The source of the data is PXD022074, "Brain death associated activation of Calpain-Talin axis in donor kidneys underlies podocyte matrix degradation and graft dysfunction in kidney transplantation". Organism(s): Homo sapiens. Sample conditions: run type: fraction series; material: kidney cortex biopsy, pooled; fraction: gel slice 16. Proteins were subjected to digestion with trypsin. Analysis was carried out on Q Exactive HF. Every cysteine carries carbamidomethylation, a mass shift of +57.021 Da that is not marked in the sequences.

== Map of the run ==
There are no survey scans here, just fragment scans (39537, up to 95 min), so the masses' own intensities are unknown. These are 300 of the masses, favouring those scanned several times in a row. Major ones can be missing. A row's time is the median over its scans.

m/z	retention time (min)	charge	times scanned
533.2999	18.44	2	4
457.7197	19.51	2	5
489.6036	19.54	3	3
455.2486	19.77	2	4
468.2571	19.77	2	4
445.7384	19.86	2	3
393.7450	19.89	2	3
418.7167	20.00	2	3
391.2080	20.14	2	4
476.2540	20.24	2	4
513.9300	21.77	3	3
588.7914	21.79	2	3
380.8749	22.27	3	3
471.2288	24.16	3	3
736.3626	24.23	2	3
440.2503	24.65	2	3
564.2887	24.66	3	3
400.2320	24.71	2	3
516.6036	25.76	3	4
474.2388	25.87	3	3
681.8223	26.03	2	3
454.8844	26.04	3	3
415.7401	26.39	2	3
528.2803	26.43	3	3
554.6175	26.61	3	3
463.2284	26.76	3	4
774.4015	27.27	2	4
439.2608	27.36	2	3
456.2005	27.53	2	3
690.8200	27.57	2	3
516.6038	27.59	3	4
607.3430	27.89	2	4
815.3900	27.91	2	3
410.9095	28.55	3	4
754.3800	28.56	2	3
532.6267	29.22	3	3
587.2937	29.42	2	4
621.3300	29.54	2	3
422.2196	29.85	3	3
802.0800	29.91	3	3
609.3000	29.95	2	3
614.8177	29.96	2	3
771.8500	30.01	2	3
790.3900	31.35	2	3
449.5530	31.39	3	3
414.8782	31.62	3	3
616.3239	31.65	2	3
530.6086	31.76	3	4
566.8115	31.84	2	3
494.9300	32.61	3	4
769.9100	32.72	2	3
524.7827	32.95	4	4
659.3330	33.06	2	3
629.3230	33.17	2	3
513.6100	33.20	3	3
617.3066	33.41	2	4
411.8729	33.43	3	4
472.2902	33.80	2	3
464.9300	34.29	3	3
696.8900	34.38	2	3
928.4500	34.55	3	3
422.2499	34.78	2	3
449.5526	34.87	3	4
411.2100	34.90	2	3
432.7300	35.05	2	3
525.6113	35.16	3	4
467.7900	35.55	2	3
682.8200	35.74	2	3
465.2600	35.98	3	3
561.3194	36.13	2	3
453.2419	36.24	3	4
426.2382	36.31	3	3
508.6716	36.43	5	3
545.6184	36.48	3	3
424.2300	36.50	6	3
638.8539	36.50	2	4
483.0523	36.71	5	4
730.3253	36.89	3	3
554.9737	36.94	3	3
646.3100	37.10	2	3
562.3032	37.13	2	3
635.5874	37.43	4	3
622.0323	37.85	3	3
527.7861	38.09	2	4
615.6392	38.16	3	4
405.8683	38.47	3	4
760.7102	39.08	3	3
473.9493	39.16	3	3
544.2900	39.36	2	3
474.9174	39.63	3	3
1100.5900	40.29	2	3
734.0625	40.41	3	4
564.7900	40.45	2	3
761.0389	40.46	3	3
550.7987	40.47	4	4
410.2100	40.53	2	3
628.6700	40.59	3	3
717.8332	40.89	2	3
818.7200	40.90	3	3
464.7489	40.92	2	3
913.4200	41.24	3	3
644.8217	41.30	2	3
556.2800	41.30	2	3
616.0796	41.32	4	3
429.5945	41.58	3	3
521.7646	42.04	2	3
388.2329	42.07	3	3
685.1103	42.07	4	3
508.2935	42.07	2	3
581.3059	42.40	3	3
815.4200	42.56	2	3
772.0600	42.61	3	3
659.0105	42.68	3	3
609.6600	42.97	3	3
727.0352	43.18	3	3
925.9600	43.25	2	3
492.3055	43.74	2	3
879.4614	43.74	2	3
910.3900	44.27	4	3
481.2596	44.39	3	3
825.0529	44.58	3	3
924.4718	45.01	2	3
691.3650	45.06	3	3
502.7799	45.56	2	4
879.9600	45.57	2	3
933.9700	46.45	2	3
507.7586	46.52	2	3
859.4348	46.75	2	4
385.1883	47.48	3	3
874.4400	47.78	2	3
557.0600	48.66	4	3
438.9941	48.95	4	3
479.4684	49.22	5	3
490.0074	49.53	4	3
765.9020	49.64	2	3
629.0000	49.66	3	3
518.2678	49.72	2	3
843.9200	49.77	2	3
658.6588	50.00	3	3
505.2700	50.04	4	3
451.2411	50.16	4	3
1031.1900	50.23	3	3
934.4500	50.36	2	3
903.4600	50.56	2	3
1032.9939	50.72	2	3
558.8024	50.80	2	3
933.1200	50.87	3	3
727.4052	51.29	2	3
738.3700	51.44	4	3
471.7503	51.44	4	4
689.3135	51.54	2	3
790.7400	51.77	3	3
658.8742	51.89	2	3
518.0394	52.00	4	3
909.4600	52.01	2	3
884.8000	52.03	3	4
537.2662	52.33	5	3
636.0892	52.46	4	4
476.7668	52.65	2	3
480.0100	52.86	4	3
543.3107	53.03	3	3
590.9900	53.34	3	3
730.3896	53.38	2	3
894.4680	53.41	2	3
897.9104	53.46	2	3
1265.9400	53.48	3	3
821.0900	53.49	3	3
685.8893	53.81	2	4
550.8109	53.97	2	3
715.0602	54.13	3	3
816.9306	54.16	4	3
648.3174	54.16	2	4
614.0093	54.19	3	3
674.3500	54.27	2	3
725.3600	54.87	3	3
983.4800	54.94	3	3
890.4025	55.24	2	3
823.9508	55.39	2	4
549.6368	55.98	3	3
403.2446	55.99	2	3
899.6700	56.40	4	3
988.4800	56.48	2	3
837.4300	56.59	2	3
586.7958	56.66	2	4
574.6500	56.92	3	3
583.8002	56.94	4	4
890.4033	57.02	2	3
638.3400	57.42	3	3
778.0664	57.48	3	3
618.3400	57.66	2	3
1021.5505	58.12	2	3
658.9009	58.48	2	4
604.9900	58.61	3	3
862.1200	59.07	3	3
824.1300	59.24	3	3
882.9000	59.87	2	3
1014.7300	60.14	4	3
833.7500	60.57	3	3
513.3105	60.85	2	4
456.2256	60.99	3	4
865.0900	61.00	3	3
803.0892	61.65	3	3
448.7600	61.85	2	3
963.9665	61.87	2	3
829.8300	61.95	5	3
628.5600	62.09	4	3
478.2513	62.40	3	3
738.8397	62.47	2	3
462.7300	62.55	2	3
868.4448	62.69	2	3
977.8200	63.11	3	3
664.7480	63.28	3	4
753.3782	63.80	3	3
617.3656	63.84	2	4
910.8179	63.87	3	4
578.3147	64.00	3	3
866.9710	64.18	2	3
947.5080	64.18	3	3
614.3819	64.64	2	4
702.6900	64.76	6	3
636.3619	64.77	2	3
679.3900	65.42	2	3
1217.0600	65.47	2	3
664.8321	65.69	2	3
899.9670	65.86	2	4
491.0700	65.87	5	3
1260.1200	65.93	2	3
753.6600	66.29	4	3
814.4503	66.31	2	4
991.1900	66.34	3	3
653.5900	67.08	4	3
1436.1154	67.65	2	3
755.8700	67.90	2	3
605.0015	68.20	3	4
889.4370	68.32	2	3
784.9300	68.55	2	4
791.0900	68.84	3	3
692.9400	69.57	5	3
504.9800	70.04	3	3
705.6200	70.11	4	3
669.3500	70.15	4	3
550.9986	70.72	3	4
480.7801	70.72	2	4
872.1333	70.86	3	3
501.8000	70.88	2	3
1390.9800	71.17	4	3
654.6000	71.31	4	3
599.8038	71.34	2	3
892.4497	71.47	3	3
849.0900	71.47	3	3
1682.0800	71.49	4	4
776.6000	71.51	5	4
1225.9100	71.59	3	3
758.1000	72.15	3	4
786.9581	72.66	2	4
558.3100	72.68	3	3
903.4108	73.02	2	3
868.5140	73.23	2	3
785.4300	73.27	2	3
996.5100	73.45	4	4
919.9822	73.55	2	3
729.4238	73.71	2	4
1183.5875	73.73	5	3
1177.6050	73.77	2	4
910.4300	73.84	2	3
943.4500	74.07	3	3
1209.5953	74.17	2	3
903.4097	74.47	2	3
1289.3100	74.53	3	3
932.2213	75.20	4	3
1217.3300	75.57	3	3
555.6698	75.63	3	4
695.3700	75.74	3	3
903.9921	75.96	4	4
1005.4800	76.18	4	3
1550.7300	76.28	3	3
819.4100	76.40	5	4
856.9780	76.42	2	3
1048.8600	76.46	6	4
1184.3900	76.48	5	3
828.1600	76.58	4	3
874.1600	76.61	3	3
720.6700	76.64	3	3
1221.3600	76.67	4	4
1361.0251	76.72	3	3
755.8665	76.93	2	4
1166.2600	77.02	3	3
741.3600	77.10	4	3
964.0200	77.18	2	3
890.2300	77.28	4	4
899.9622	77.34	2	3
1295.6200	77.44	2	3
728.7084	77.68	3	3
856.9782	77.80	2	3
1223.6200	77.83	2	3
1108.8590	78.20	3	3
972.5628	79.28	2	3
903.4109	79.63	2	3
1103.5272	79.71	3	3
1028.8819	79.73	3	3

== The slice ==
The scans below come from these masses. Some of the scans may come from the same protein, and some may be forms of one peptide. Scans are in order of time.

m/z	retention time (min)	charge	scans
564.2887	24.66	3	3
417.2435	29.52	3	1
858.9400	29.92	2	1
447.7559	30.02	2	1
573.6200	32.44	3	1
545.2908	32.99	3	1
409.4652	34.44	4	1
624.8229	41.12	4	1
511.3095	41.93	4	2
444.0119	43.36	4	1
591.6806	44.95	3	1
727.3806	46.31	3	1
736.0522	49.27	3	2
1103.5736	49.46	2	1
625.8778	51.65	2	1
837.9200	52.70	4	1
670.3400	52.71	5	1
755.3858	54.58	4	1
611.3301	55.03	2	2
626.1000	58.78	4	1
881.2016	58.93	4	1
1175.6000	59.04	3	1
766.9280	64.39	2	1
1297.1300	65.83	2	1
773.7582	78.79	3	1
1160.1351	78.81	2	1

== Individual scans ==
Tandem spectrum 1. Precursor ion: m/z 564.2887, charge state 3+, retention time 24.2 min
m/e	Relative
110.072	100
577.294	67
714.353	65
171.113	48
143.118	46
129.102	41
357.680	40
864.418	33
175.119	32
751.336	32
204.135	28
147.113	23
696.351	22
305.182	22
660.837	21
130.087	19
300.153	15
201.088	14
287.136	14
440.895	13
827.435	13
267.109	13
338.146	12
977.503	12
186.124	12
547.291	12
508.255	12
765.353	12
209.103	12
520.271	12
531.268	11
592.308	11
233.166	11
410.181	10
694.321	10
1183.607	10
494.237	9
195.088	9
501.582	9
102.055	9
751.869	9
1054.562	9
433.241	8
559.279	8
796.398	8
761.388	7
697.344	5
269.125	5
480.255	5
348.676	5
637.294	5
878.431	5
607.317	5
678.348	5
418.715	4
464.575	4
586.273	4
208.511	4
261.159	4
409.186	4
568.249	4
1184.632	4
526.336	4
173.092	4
Peak labels: 147.113 y1, 204.135 y2, 305.182 y3, 433.241 y5, 520.271 y6, 577.294 y7, 714.353 y8, 357.680 y8^2, 827.435 y9, 1054.562 y11, 1183.607 y12, 592.308 y12^2, 660.837 y13^2, 696.351 y14^2, 464.575 y14^3, 796.398 y16^2, 531.268 y16^3, 171.113 b2, 300.153 b3, 508.255 b5, 637.294 b6, 751.336 b7, 864.418 b8, 977.503 b9, 129.102 y1-18, 130.087 y1-17, 186.124 y2-18, 559.279 y7-18, 348.676 y8-18^2, 751.869 y15-18^2, 480.255 b9-18^2, 143.118 a2, 173.092 int AT, 195.088 int HG, 201.088 int AE, 209.103 int AH, 267.109 int HE, 287.136 int GATG, 338.146 int EAH, 409.186 int AEAH, 494.237 int HENI, 102.055 imm(E), 110.072 imm(H)
Interpretation: VAEAHENIIHGSGATGK - secure, 99%

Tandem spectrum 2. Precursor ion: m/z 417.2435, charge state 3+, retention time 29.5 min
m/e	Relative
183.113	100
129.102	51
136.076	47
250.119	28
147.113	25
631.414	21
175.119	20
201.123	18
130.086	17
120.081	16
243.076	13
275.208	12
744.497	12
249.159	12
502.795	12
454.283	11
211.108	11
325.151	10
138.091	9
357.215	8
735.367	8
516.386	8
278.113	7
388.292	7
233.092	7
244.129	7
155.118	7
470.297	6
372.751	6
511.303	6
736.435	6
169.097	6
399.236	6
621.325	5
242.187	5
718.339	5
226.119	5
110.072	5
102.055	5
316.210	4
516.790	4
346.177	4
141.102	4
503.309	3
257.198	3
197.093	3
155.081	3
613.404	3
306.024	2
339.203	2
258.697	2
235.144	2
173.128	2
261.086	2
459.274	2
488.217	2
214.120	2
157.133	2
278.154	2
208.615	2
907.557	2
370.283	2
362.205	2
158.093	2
Peak labels: 147.113 y1, 275.208 y2, 388.292 y3, 516.386 y4, 258.697 y4^2, 631.414 y5, 316.210 y5^2, 744.497 y6, 372.751 y6^2, 907.557 y7, 454.283 y7^2, 511.303 y8^2, 129.102 y1-18, 130.086 y1-17, 257.198 y2-18, 370.283 y3-18, 613.404 y5-18, 502.795 y8-17^2, 211.108 b2-18, 325.151 b3-18, 488.217 b4-18, 102.055 a1, 201.123 a2, 357.215 int IDK, 470.297 int IDKI, 136.076 imm(Y)
Interpretation: EVNYIDKIKK - secure, 99%

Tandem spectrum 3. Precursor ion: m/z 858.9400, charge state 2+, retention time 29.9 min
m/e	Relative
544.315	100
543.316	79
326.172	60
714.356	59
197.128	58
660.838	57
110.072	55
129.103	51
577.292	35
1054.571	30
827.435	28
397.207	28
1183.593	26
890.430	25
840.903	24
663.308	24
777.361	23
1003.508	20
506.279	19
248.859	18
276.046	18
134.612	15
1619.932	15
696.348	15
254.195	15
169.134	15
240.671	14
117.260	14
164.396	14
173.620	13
Compared with scan 1, this peptide measures about 26.02 Da heavier. Shared peaks include that scan's y7, y8, y9, y11, y12, y13^2 and y14^2. Shifted by that mass: scan 1's b2 to 197.128, b3 to 326.172, b6 to 663.308, b7 to 777.361, b8 to 890.430.
Peak labels: 577.292 y7, 714.356 y8, 827.435 y9, 1054.571 y11, 1183.593 y12, 660.838 y13^2, 696.348 y14^2, 197.128 b2, 326.172 b3, 397.207 b4, 663.308 b6, 777.361 b7, 890.430 b8, 1003.508 b9, 129.103 y1-18, 169.134 a2, 110.072 imm(H)
Interpretation: [Delta:H(2)C(2)]-VAEAHENIIHGSGATGK - probable, 85%

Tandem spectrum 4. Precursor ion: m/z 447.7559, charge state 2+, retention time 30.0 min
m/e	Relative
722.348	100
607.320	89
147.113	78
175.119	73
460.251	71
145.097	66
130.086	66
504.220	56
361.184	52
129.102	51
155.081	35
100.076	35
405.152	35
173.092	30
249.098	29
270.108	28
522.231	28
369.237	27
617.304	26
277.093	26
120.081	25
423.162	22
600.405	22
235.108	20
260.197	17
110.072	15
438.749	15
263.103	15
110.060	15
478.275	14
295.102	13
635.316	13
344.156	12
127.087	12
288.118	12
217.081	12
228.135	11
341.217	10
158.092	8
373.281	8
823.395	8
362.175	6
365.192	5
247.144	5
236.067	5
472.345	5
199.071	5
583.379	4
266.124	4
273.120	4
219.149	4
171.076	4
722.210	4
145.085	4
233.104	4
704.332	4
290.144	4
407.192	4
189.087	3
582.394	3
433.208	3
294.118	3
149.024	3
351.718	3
Peak labels: 147.113 y1, 260.197 y2, 373.281 y3, 472.345 y4, 600.405 y5, 369.237 y6^2, 295.102 b2, 423.162 b3, 522.231 b4, 635.316 b5, 129.102 y1-18, 130.086 y1-17, 583.379 y5-17, 277.093 b2-18, 405.152 b3-18, 504.220 b4-18, 617.304 b5-18, 607.320 a5, 438.749 precursor-18^2, 341.217 int QVL, 365.192 int HQV, 478.275 int HQVL, 110.072 imm(H)
Interpretation: [Acetyl]-DHQVLIK - favoured, 75%

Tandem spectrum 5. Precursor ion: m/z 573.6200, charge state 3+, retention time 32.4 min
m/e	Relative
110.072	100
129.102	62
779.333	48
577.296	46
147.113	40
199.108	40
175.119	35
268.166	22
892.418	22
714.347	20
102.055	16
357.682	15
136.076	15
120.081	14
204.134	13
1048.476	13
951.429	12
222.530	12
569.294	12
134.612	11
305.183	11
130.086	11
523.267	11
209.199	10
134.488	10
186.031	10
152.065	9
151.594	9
Relative to scan 1, the neutral mass is about 27.99 Da heavier. Recurring here: that scan's y1, y2, y3, y7, y8 and y8^2. Moved by the same mass: that scan's b2 to 199.108, b7 to 779.333, b8 to 892.418.
Peak labels: 147.113 y1, 204.134 y2, 305.183 y3, 577.296 y7, 714.347 y8, 357.682 y8^2, 199.108 b2, 779.333 b7, 892.418 b8, 129.102 y1-18, 130.086 y1-17, 102.055 imm(E), 110.072 imm(H)
Interpretation: [Formyl]-VAEAHENIIHGSGATGK - probable, 90%

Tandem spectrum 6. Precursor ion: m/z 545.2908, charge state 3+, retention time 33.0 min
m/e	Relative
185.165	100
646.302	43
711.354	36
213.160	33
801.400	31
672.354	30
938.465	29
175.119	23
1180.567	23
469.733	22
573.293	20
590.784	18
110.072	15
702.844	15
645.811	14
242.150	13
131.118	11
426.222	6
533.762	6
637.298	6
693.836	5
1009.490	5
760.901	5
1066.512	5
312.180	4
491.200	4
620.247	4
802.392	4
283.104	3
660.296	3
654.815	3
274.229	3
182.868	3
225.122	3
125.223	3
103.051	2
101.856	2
Peak labels: 175.119 y1, 312.180 y2, 426.222 y3, 573.293 y4, 672.354 y5, 801.400 y6, 938.465 y7, 469.733 y7^2, 1009.490 y8, 1066.512 y9, 533.762 y9^2, 1180.567 y10, 590.784 y10^2, 654.815 y11^2, 711.354 y12^2, 760.901 y13^2, 213.160 b2, 645.811 y11-18^2, 646.302 y11-17^2, 702.844 y12-17^2, 185.165 a2, 242.150 int LQ, 110.072 imm(H)
Interpretation: IVLQNGAHEVFNHR - secure, 99%

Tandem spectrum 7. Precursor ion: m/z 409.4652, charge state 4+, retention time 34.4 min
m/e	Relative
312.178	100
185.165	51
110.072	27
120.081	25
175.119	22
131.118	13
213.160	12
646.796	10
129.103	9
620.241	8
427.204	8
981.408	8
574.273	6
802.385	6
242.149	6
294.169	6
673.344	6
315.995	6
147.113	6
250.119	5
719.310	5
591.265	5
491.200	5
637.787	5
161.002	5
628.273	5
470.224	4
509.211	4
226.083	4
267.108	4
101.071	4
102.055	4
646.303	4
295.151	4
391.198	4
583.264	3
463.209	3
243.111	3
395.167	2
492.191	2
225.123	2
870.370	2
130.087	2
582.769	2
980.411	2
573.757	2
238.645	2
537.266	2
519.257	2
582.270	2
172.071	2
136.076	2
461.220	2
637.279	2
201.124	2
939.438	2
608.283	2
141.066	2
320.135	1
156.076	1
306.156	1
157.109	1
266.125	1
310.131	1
Against scan 6, the neutral mass is about 0.98 Da heavier. Shared peaks include scan 6's b2, y1 and y2. Shifted by that mass: that scan's y3 to 427.204, y4 to 574.273, y5 to 673.344, y6 to 802.385, y7 to 939.438.
Peak labels: 175.119 y1, 312.178 y2, 427.204 y3, 574.273 y4, 673.344 y5, 802.385 y6, 939.438 y7, 470.224 y7^2, 213.160 b2, 157.109 y1-18, 294.169 y2-18, 295.151 y2-17, 461.220 y7-18^2, 582.270 y10-18^2, 582.769 y10-17^2, 646.303 y11-18^2, 646.796 y11-17^2, 185.165 a2, 172.071 int NG, 242.149 int LQ, 266.125 int GAH, 267.108 int HE, 395.167 int GAHE, 101.071 imm(Q), 102.055 imm(E), 110.072 imm(H), 120.081 imm(F)
Interpretation: IVLQNGAHEVFN[Deamidated]HR - secure, 99%

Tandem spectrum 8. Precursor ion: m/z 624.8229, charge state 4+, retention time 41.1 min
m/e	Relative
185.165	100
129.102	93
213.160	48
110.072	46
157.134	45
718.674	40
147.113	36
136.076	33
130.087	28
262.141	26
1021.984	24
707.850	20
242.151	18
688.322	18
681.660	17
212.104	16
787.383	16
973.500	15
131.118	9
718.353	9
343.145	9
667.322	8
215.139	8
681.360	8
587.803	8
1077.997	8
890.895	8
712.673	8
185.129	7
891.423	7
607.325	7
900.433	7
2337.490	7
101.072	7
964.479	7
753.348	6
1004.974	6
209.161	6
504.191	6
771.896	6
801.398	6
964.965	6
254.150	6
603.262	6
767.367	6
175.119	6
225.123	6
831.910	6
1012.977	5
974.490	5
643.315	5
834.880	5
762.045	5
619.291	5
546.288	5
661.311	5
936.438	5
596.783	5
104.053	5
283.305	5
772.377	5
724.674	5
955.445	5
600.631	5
Peak labels: 147.113 y1, 262.141 y2, 587.803 y9^2, 718.353 y11^2, 964.965 y16^2, 1021.984 y17^2, 681.660 y17^3, 762.045 y19^3, 213.160 b2, 129.102 y1-18, 130.087 y1-17, 1012.977 y17-18^2, 185.165 a2, 242.151 int LQ, 101.072 imm(Q), 110.072 imm(H), 136.076 imm(Y)
Interpretation: IVLQNGAHEVFNHREVN[Deamidated]YIDK - uncertain, 40%; IVLQN[Deamidated]GAHEVFNHREVNYIDK - outside chance, 35%; IVLQNGAHEVFN[Deamidated]HREVNYIDK - outside chance, 5%

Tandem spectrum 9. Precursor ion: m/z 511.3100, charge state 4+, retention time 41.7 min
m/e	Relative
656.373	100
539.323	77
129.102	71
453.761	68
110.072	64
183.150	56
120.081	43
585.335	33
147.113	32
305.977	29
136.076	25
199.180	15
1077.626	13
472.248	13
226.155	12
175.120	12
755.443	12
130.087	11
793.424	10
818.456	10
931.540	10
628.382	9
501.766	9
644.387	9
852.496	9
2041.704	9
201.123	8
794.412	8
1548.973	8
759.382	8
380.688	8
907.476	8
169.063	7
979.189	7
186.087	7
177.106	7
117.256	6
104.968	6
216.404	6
Peak labels: 147.113 y1, 1077.626 y9, 539.323 y9^2, 644.387 y11^2, 472.248 b4, 585.335 b5, 656.373 b6, 755.443 b7, 852.496 b8, 129.102 y1-18, 130.087 y1-17, 628.382 a6, 226.155 int PK, 110.072 imm(H)
Interpretation: LRSDIAVPIPKDHQVLIK - probable, 90%

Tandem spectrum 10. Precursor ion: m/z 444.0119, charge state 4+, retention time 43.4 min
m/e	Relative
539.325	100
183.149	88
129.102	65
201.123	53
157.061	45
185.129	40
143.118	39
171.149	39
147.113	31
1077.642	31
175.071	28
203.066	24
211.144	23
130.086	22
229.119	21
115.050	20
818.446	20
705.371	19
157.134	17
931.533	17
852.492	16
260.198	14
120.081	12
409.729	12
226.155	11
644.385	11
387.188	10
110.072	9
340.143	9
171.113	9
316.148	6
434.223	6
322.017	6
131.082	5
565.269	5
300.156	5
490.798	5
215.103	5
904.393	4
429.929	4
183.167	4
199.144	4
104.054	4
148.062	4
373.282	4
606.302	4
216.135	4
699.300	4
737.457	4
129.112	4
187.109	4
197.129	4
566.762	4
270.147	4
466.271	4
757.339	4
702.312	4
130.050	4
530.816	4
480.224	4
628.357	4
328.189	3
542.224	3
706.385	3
Against scan 9, the neutral mass is about 269.19 Da lighter. The peaks in common include scan 9's y1, y9, y9^2 and y11^2. Shifted by that mass: scan 9's b5 to 316.148 (b3 here), b6 to 387.188 (b4 here).
Peak labels: 147.113 y1, 260.198 y2, 373.282 y3, 737.457 y6, 852.492 y7, 490.798 y8^2, 1077.642 y9, 539.325 y9^2, 644.385 y11^2, 429.929 y11^3, 203.066 b2, 316.148 b3, 387.188 b4, 129.102 y1-18, 130.086 y1-17, 530.816 y9-17^2, 175.071 a2, 300.156 int DIA, 480.224 int DHQV, 606.302 int PKDHQ, 705.371 int PKDHQV, 110.072 imm(H)
Interpretation: SDIAVPIPKDHQVLIK - secure, 99%

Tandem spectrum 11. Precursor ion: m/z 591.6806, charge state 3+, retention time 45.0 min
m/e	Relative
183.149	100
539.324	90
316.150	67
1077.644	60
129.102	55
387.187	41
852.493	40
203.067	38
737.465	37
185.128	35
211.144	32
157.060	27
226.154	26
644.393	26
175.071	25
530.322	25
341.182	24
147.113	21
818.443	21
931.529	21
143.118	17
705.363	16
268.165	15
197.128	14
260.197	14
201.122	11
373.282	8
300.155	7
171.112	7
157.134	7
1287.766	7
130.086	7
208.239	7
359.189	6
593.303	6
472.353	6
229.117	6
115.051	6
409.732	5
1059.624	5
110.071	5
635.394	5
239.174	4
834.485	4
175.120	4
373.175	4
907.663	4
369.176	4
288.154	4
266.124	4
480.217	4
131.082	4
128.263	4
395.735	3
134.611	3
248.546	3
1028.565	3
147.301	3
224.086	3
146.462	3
The same neutral mass as scan 10, in a different charge state, but 2 min later. The peaks in common include scan 10's y1, y2, y3, y6, y7, y9, y9^2 and y11^2.
Peak labels: 147.113 y1, 260.197 y2, 373.282 y3, 472.353 y4, 737.465 y6, 852.493 y7, 1077.644 y9, 539.324 y9^2, 1287.766 y11, 644.393 y11^2, 203.067 b2, 316.150 b3, 387.187 b4, 129.102 y1-18, 130.086 y1-17, 834.485 y7-18, 1059.624 y9-18, 530.322 y9-18^2, 635.394 y11-18^2, 369.176 b4-18, 175.071 a2, 288.154 a3, 143.118 int AV-28, 157.134 int IA-28, 171.112 int AV, 183.149 int PI-28, 185.128 int IA, 197.128 int VP, 201.122 int DI-28, 211.144 int PI, 226.154 int PK, 229.117 int DI, 266.124 int HQ, 268.165 int AVP, 300.155 int DIA, 341.182 int PKD, 480.217 int DHQV, 705.363 int PKDHQV, 110.071 imm(H)
Interpretation: SDIAVPIPKDHQVLIK - secure, 99%

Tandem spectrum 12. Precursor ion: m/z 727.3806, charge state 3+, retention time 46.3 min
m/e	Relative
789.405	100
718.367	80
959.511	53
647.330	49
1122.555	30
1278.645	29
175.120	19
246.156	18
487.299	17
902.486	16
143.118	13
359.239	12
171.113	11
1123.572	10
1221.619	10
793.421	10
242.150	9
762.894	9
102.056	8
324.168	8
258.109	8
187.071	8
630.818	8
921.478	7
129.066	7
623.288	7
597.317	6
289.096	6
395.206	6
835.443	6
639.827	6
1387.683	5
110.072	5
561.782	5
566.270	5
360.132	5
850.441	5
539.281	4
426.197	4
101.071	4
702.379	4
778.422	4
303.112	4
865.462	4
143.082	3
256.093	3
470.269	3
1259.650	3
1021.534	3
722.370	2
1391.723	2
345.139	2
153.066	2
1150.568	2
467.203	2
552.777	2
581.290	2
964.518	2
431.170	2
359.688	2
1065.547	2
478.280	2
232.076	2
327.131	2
Peak labels: 175.120 y1, 246.156 y2, 359.239 y3, 487.299 y4, 647.330 y5, 324.168 y5^2, 718.367 y6, 359.688 y6^2, 789.405 y7, 395.206 y7^2, 902.486 y8, 959.511 y9, 1259.650 y13, 762.894 y16^2, 129.066 b2, 258.109 b3, 345.139 b4, 793.421 b8, 850.441 b9, 921.478 b10, 1122.555 b13, 561.782 b13^2, 1221.619 b14, 1278.645 b15, 639.827 b15^2, 1391.723 b16, 470.269 y4-17, 327.131 b4-18, 426.197 b5-18, 539.281 b6-18, 552.777 b13-18^2, 630.818 b15-18^2, 101.071 a2, 143.082 int AA, 143.118 int GL-28, 171.113 int GL, 187.071 int GE, 232.076 int AC, 242.150 int QI, 289.096 int CQ, 303.112 int AAC, 360.132 int ACQ, 431.170 int AACQ, 102.056 imm(E), 110.072 imm(H)
Interpretation: AGESVLVHGASGGVGLAACQIAR - secure, 99%

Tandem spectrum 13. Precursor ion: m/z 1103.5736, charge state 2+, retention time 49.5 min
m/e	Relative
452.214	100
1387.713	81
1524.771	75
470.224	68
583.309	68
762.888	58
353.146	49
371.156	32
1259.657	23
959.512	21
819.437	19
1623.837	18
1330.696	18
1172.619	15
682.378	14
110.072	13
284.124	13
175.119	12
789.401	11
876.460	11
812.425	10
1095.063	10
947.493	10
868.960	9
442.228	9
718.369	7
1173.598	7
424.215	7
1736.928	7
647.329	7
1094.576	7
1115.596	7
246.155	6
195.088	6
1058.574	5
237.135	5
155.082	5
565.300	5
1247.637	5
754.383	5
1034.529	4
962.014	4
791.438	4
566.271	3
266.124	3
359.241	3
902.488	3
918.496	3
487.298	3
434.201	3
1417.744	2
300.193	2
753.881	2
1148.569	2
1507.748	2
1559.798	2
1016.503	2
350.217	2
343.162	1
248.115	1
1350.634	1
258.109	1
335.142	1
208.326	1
Compared with scan 12, the neutral mass is about 26.01 Da heavier. Recurring here: that scan's y4, y5, y6, y7, y8, y9, y13 and y16^2. Moved by the same mass: scan 12's b2 to 155.082, b3 to 284.124, b4 to 371.156, b8 to 819.437, b9 to 876.460.
Peak labels: 175.119 y1, 246.155 y2, 359.241 y3, 487.298 y4, 647.329 y5, 718.369 y6, 789.401 y7, 902.488 y8, 959.512 y9, 1058.574 y10, 1115.596 y11, 1172.619 y12, 1259.657 y13, 1330.696 y14, 1387.713 y15, 1524.771 y16, 762.888 y16^2, 1623.837 y17, 812.425 y17^2, 1736.928 y18, 868.960 y18^2, 918.496 y19^2, 962.014 y20^2, 155.082 b2, 284.124 b3, 371.156 b4, 470.224 b5, 583.309 b6, 682.378 b7, 819.437 b8, 876.460 b9, 947.493 b10, 1034.529 b11, 1148.569 b13, 1247.637 b14, 1417.744 b16, 1507.748 y16-17, 753.881 y16-18^2, 754.383 y16-17^2, 353.146 b4-18, 452.214 b5-18, 565.300 b6-18, 343.162 a4, 442.228 a5, 791.438 a8, 1094.576 precursor-18^2, 1095.063 precursor-17^2, 195.088 int HG, 237.135 int VH, 266.124 int HGA, 300.193 int SVL, 350.217 int LVH, 110.072 imm(H)
Interpretation: [Delta:H(2)C(2)]-AGESVLVHGASGGVGLAACQIAR - probable, 90%

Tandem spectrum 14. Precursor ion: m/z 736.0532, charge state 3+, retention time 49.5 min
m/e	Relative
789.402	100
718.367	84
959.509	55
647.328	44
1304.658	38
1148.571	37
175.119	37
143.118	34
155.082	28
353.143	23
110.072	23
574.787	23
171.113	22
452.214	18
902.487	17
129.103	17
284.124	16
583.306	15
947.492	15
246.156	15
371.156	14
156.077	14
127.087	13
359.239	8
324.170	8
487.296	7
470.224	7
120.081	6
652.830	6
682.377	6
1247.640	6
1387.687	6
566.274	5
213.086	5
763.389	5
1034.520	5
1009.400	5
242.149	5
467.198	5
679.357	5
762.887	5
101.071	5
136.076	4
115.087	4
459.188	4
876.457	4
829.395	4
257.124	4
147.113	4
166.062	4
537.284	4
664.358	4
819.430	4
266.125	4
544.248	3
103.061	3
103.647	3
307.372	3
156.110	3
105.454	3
The same neutral mass as scan 13, in a different charge state and at about the same time. Recurring here: scan 13's y3, y4, y5, y6, y7, y8, y9 and y16^2.
Peak labels: 175.119 y1, 246.156 y2, 359.239 y3, 487.296 y4, 647.328 y5, 324.170 y5^2, 718.367 y6, 789.402 y7, 902.487 y8, 959.509 y9, 762.887 y16^2, 155.082 b2, 284.124 b3, 371.156 b4, 470.224 b5, 583.306 b6, 682.377 b7, 819.430 b8, 876.457 b9, 947.492 b10, 1034.520 b11, 1148.571 b13, 574.787 b13^2, 1247.640 b14, 1304.658 b15, 652.830 b15^2, 353.143 b4-18, 452.214 b5-18, 127.087 a2, 143.118 int GL-28, 171.113 int GL, 242.149 int QI, 266.125 int HGA, 101.071 imm(Q), 110.072 imm(H), 763.389 y16^2 isotope
Interpretation: [Delta:H(2)C(2)]-AGESVLVHGASGGVGLAACQIAR - probable, 85%

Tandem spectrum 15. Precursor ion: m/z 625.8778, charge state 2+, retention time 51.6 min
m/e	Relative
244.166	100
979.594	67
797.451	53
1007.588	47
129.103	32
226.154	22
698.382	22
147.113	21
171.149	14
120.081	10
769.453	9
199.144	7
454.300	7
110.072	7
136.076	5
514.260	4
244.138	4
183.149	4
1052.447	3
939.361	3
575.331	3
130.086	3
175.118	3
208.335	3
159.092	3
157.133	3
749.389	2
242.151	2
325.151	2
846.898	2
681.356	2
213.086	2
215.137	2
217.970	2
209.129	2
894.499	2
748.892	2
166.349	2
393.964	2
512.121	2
Peak labels: 147.113 y1, 244.166 y2, 454.300 y4, 514.260 b4, 698.382 b6, 797.451 b7, 894.499 b8, 1007.588 b9, 129.103 y1-18, 130.086 y1-17, 226.154 y2-18, 681.356 b6-17, 769.453 a7, 979.594 a9, 244.138 int RS
Interpretation: [Acetyl]-LRSDIAVPIPK - favoured, 75%

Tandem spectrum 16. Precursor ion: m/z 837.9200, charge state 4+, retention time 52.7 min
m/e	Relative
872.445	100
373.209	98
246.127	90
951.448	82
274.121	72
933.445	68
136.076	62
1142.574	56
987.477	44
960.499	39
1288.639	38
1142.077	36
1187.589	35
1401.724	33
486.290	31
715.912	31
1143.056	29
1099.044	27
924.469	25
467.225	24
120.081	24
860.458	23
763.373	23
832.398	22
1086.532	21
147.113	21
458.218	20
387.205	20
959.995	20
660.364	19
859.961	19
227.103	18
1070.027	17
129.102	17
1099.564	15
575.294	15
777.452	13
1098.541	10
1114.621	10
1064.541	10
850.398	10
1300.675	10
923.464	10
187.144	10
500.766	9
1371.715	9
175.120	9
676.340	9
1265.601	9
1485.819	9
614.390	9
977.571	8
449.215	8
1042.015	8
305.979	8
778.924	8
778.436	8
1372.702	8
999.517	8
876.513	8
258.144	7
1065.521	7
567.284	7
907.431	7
Peak labels: 147.113 y1, 373.209 y3, 486.290 y4, 614.390 y5, 777.452 y6, 876.513 y7, 977.571 y8, 1114.621 y9, 1300.675 y11, 1371.715 y12, 778.436 y14^2, 859.961 y15^2, 924.469 y16^2, 959.995 y17^2, 1070.027 y19^2, 1098.541 y20^2, 1142.077 y21^2, 575.294 b5, 676.340 b6, 763.373 b7, 850.398 b8, 951.448 b9, 1064.541 b10, 1265.601 b13, 129.102 y1-18, 258.144 y2-18, 832.398 b8-18, 933.445 b9-18, 467.225 b9-18^2, 567.284 b11-18^2, 227.103 int PE, 120.081 imm(F), 136.076 imm(Y), 860.458 y15^2 isotope, 960.499 y17^2 isotope, 1099.044 y20^2 isotope, 1142.574 y21^2 isotope
Interpretation: GDRVFTSSTISGGYAEYALAADHTVYKLPEK selected as M+2 - secure, 99%

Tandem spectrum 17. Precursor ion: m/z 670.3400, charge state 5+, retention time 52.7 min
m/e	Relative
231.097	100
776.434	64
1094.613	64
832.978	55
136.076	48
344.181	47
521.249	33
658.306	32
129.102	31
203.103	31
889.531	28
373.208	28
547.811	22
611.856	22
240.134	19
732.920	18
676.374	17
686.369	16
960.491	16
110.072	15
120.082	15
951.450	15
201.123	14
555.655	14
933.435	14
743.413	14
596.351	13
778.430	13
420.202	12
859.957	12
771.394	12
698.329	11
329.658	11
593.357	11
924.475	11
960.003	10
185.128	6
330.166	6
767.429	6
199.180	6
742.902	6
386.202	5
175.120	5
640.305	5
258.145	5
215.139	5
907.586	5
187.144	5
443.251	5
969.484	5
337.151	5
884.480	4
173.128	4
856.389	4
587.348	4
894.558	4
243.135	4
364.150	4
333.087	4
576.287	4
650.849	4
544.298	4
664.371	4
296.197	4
Peak labels: 373.208 y3, 650.849 y11^2, 686.369 y12^2, 742.902 y13^2, 778.430 y14^2, 859.957 y15^2, 924.475 y16^2, 960.003 y17^2, 951.450 b9, 576.287 b11^2, 129.102 y1-18, 258.145 y2-18, 330.166 b6-17^2, 933.435 b9-18, 364.150 int YAE, 110.072 imm(H), 120.082 imm(F), 136.076 imm(Y)
Interpretation: GDRVFTSSTISGGYAEYALAADHTVYKLPEK selected as M+1 - probable, 90%

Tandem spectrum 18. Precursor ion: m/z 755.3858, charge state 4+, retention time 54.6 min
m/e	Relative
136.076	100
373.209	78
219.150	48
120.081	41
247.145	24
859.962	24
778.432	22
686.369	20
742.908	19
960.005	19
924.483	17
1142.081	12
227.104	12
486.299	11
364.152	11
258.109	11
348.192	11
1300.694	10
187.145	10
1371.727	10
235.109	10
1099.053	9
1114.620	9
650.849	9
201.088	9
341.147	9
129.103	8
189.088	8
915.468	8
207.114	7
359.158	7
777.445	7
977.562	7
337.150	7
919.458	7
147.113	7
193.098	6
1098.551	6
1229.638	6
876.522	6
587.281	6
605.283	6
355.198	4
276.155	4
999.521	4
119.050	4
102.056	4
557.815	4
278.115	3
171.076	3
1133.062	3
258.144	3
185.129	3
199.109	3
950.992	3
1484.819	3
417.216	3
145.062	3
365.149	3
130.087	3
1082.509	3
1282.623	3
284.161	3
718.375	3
Peak labels: 147.113 y1, 276.155 y2, 373.209 y3, 486.299 y4, 777.445 y6, 876.522 y7, 977.562 y8, 1114.620 y9, 557.815 y9^2, 1229.638 y10, 1300.694 y11, 650.849 y11^2, 1371.727 y12, 686.369 y12^2, 1484.819 y13, 742.908 y13^2, 778.432 y14^2, 859.962 y15^2, 924.483 y16^2, 960.005 y17^2, 1098.551 y20^2, 1142.081 y21^2, 247.145 b2, 348.192 b3, 129.103 y1-18, 130.087 y1-17, 258.144 y2-18, 355.198 y3-18, 915.468 y16-18^2, 950.992 y17-18^2, 1133.062 y21-18^2, 417.216 b4-18, 718.375 b7-18, 919.458 b10-18, 1082.509 b11-18, 219.150 a2, 145.062 int SG, 171.076 int TS-18, 185.129 int AL, 189.088 int TS, 199.109 int PE-28, 201.088 int AE, 207.114 int YA-28, 227.104 int PE, 235.109 int YA, 258.109 int AAD, 278.115 int GGY, 364.152 int YAE, 365.149 int SGGY, 102.056 imm(E), 120.081 imm(F), 136.076 imm(Y), 1099.053 y20^2 isotope
Interpretation: VFTSSTISGGYAEYALAADHTVYKLPEK - secure, 99%

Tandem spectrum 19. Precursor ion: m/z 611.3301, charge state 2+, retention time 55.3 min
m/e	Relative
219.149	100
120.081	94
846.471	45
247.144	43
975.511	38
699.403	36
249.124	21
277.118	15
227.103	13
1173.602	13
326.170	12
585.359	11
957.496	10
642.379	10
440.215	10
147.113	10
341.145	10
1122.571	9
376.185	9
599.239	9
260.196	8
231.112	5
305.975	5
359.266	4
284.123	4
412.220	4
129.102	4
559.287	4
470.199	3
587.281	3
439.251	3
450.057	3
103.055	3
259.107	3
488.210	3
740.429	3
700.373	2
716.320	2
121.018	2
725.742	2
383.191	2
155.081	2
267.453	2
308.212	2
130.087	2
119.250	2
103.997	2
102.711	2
Peak labels: 147.113 y1, 260.196 y2, 359.266 y3, 585.359 y5, 642.379 y6, 699.403 y7, 846.471 y8, 975.511 y9, 1122.571 y10, 247.144 b2, 376.185 b3, 129.102 y1-18, 130.087 y1-17, 957.496 y9-18, 219.149 a2, 155.081 int GP, 227.103 int PE, 249.124 int FE-28, 259.107 int FE-18, 277.118 int FE, 284.123 int GPE, 326.170 int PEV, 341.145 int GGPE, 383.191 int GPEV, 439.251 int PEVL, 120.081 imm(F)
Interpretation: VFEFGGPEVLK - secure, 99%

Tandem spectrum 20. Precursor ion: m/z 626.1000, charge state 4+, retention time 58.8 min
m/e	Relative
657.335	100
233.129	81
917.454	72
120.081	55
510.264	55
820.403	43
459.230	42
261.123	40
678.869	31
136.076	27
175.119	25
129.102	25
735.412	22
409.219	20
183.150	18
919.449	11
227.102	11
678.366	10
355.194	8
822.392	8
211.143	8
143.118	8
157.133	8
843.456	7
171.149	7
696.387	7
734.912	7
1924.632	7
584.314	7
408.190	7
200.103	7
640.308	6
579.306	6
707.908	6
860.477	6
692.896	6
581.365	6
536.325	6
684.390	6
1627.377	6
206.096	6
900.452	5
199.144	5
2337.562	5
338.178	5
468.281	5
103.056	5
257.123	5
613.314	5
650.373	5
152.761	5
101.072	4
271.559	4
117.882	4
Peak labels: 175.119 y1, 338.178 y2, 409.219 y3, 510.264 y4, 657.335 y5, 820.403 y6, 917.454 y7, 459.230 y7^2, 211.143 b2, 468.281 b4, 581.365 b5, 696.387 b6, 843.456 b7, 734.912 b14^2, 640.308 y5-17, 183.150 a2, 200.103 int GAA, 227.102 int PE, 233.129 int PY-28, 257.123 int QGA, 261.123 int PY, 408.190 int PYF, 101.072 imm(Q), 120.081 imm(F), 136.076 imm(Y), 735.412 b14^2 isotope
Interpretation: LPEKLDFKQGAAIGIPYFTAYR selected as M+3 - probable, 90%; LPEKLDFKQ[Deamidated]GAAIGIPYFTAYR selected as M+2 - outside chance, 5%

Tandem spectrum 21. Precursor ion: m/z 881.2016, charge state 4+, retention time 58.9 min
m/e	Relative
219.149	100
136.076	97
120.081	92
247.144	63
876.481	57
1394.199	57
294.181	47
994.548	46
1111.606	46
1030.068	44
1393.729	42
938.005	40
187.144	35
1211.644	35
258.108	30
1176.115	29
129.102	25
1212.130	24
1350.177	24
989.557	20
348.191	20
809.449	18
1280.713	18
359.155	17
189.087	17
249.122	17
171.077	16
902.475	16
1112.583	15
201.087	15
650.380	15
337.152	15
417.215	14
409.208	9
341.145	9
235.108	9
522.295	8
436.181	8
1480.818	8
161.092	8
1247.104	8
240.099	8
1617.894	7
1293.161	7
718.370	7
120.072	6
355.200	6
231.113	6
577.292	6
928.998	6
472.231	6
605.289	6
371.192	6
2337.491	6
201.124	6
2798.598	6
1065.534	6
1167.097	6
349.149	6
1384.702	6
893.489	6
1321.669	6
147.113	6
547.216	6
Compared with scan 18, the neutral mass is about 503.26 Da heavier. The peaks in common include scan 18's b2, b3 and y1. Shifted by that mass: scan 18's y3 to 876.481 (y7 here), y4 to 989.557 (y8 here), y6 to 1280.713 (y10 here), y8 to 1480.818 (y12 here), y9 to 1617.894 (y13 here).
Peak labels: 147.113 y1, 294.181 y2, 409.208 y3, 522.295 y4, 650.380 y5, 876.481 y7, 989.557 y8, 1280.713 y10, 1480.818 y12, 1617.894 y13, 809.449 y13^2, 902.475 y15^2, 938.005 y16^2, 994.548 y17^2, 1030.068 y18^2, 1111.606 y19^2, 1176.115 y20^2, 1211.644 y21^2, 1293.161 y22^2, 1321.669 y23^2, 1350.177 y24^2, 1393.729 y25^2, 247.144 b2, 348.191 b3, 129.102 y1-18, 893.489 y15-18^2, 928.998 y16-18^2, 1167.097 y20-18^2, 1384.702 y25-18^2, 417.215 b4-18, 605.289 b6-18, 718.370 b7-18, 219.149 a2, 161.092 int TS-28, 171.077 int TS-18, 189.087 int TS, 201.087 int AE, 201.124 int IS, 231.113 int FT-18, 235.108 int YA, 249.122 int FT, 258.108 int AAD, 349.149 int GGYA, 355.200 int PEK, 371.192 int LAAD, 120.081 imm(F), 136.076 imm(Y)
Interpretation: VFTSSTISGGYAEYALAADHTVYKLPEKLDFK - secure, 99%

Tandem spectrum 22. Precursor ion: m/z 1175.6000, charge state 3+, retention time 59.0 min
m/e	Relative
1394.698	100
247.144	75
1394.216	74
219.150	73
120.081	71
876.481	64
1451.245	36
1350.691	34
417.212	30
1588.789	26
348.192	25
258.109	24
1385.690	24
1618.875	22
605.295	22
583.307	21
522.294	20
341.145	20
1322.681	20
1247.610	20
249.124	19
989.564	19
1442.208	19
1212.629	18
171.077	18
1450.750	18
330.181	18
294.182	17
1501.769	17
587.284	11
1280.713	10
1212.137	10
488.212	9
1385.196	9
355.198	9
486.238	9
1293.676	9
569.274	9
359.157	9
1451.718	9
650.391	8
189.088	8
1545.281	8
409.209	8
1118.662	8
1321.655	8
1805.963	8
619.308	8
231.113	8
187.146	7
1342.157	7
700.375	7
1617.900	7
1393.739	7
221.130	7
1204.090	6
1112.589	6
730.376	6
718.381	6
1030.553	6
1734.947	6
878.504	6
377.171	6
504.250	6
Peak labels: 294.182 y2, 409.209 y3, 522.294 y4, 650.391 y5, 876.481 y7, 989.564 y8, 1280.713 y10, 1617.900 y13, 1321.655 y23^2, 247.144 b2, 348.192 b3, 1385.196 y25-17^2, 330.181 b3-18, 417.212 b4-18, 504.250 b5-18, 605.295 b6-18, 718.381 b7-18, 219.150 a2, 171.077 int TS-18, 189.088 int TS, 221.130 int FT-28, 231.113 int FT-18, 249.124 int FT, 258.109 int AAD, 355.198 int PEK, 583.307 int PEKLD, 730.376 int PEKLDF, 120.081 imm(F), 1385.690 y25-17^2 isotope
Interpretation: VFTSSTISGGYAEYALAADHTVYKLPEKLDFK selected as M+3 - probable, 90%

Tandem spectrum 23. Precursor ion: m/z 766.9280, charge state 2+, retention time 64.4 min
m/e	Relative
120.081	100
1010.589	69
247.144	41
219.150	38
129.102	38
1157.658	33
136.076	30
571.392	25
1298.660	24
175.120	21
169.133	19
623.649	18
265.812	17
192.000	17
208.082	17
Peak labels: 175.120 y1, 571.392 y4, 1010.589 y9, 1157.658 y10, 247.144 b2, 219.150 a2, 120.081 imm(F)
Interpretation: VFEFGGPEVLK[Acetyl]LR - uncertain, 40%

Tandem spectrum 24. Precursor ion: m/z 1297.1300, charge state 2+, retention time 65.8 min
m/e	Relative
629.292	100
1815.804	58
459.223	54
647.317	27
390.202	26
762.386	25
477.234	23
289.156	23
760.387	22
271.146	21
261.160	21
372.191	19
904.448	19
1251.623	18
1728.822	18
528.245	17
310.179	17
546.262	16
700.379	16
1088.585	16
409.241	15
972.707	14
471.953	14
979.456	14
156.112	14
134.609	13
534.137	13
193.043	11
Peak labels: 310.179 y2, 409.241 y3, 762.386 y6, 904.448 y8, 1088.585 y10, 1251.623 y11, 1728.822 y16, 289.156 b2, 390.202 b3, 477.234 b4, 979.456 b10, 271.146 b2-18, 372.191 b3-18, 459.223 b4-18, 546.262 b5-18, 760.387 b7-18, 261.160 a2
Interpretation: [Acetyl]-VFTSSTISGGYAEYALAADHTVYK - uncertain, 40%

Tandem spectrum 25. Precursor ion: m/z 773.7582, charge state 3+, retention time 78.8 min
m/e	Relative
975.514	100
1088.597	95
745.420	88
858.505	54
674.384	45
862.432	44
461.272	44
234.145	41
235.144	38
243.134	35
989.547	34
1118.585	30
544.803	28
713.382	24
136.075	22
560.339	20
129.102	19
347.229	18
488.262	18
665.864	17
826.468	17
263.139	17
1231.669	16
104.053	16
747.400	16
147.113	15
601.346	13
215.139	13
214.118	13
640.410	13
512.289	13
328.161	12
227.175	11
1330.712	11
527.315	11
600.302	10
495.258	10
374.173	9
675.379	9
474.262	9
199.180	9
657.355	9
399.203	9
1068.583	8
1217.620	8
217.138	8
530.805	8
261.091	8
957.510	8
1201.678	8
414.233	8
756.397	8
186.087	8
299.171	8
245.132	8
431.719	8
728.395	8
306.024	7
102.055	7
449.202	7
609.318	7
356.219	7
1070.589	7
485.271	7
Peak labels: 147.113 y1, 234.145 y2, 347.229 y3, 461.272 y4, 560.339 y5, 674.384 y6, 745.420 y7, 858.505 y8, 989.547 y9, 1118.585 y10, 1231.669 y11, 263.139 b2, 449.202 b4, 747.400 b7, 862.432 b8, 431.719 b8^2, 975.514 b9, 488.262 b9^2, 1088.597 b10, 544.803 b10^2, 1201.678 b11, 601.346 b11^2, 1330.712 b12, 665.864 b12^2, 129.102 y1-18, 657.355 y6-17, 728.395 y7-17, 245.132 b2-18, 957.510 b9-18, 1070.589 b10-18, 235.144 a2, 186.087 int AN, 199.180 int II-28, 214.118 int NV, 215.139 int IE-28, 227.175 int II, 243.134 int IE, 261.091 int EM, 299.171 int LAN, 328.161 int NVN, 356.219 int IIE, 374.173 int IEM, 414.233 int VGEK, 102.055 imm(E), 104.053 imm(M), 136.075 imm(Y)
Interpretation: YVGEKGIDIIIEMLANVNLSK - secure, 99%

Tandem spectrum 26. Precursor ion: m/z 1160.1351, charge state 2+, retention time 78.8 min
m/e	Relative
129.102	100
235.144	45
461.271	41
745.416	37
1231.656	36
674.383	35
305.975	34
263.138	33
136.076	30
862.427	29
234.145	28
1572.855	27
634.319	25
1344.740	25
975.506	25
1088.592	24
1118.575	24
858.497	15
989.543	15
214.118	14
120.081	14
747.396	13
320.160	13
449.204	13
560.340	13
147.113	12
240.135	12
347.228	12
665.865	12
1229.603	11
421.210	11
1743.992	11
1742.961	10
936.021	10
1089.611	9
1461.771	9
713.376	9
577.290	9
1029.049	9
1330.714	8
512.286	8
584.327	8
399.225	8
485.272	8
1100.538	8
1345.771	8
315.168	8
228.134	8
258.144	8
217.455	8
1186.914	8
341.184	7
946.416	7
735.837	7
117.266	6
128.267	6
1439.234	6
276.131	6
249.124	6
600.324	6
Same neutral mass as scan 25, in a different charge state and at about the same time. Recurring here: that scan's y4, y5, y6, y7, y8, y9, y10 and y11.
Peak labels: 147.113 y1, 234.145 y2, 347.228 y3, 461.271 y4, 560.340 y5, 674.383 y6, 745.416 y7, 858.497 y8, 989.543 y9, 1118.575 y10, 1231.656 y11, 1344.740 y12, 1572.855 y14, 1742.961 y16, 936.021 y17^2, 1029.049 y19^2, 263.138 b2, 320.160 b3, 449.204 b4, 577.290 b5, 634.319 b6, 747.396 b7, 862.427 b8, 975.506 b9, 1088.592 b10, 1330.714 b12, 665.865 b12^2, 1461.771 b13, 129.102 y1-18, 235.144 a2, 214.118 int NV, 228.134 int NL, 240.135 int EK-18, 258.144 int EK, 399.225 int GIDI, 136.076 imm(Y)
Interpretation: YVGEKGIDIIIEMLANVNLSK - secure, 99%

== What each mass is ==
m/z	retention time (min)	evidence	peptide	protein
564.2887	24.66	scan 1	VAEAHENIIHGSGATGK	CRYZ
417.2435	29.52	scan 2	EVNYIDKIKK	CRYZ
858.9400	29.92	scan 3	[Delta:H(2)C(2)]-VAEAHENIIHGSGATGK	CRYZ
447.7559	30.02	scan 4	[Acetyl]-DHQVLIK (uncertain)	CRYZ, if the peptide is right
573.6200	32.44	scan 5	[Formyl]-VAEAHENIIHGSGATGK	CRYZ
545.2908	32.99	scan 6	IVLQNGAHEVFNHR	CRYZ
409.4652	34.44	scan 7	IVLQNGAHEVFN[Deamidated]HR	CRYZ
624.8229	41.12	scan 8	IVLQNGAHEVFNHREVN[Deamidated]YIDK (site uncertain)	CRYZ
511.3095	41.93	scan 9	LRSDIAVPIPKDHQVLIK	CRYZ
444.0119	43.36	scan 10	SDIAVPIPKDHQVLIK	CRYZ
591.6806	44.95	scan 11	SDIAVPIPKDHQVLIK	CRYZ
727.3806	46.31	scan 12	AGESVLVHGASGGVGLAACQIAR	CRYZ
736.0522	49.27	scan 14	[Delta:H(2)C(2)]-AGESVLVHGASGGVGLAACQIAR	CRYZ
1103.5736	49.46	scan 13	[Delta:H(2)C(2)]-AGESVLVHGASGGVGLAACQIAR	CRYZ
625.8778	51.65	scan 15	[Acetyl]-LRSDIAVPIPK (uncertain)	CRYZ, if the peptide is right
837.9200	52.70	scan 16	GDRVFTSSTISGGYAEYALAADHTVYKLPEK selected as M+2	CRYZ
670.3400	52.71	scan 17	GDRVFTSSTISGGYAEYALAADHTVYKLPEK selected as M+1	CRYZ
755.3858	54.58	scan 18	VFTSSTISGGYAEYALAADHTVYKLPEK	CRYZ
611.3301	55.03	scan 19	VFEFGGPEVLK	CRYZ
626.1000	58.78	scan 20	LPEKLDFKQGAAIGIPYFTAYR selected as M+3	CRYZ
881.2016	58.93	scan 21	VFTSSTISGGYAEYALAADHTVYKLPEKLDFK	CRYZ
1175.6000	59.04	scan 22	VFTSSTISGGYAEYALAADHTVYKLPEKLDFK selected as M+3	CRYZ
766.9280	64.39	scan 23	VFEFGGPEVLK[Acetyl]LR (only a guess)	CRYZ, if the peptide is right
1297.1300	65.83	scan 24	[Acetyl]-VFTSSTISGGYAEYALAADHTVYK (only a guess)	CRYZ, if the peptide is right
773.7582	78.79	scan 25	YVGEKGIDIIIEMLANVNLSK	CRYZ
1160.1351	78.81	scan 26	YVGEKGIDIIIEMLANVNLSK	CRYZ

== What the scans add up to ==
- Scans 1, 2, 3, 5, 6, 7, 8, 9, 10, 11, 12, 13, 14, 16, 17, 18, 19, 20, 21, 22, 25 and 26: 13 peptides of Quinone oxidoreductase (CRYZ, Q08257). These scans cover residues 13-41, 90-138, 148-170, 188-232 and 308-324 of its 329 residues. Scans 4, 15, 23 and 24 may belong here too.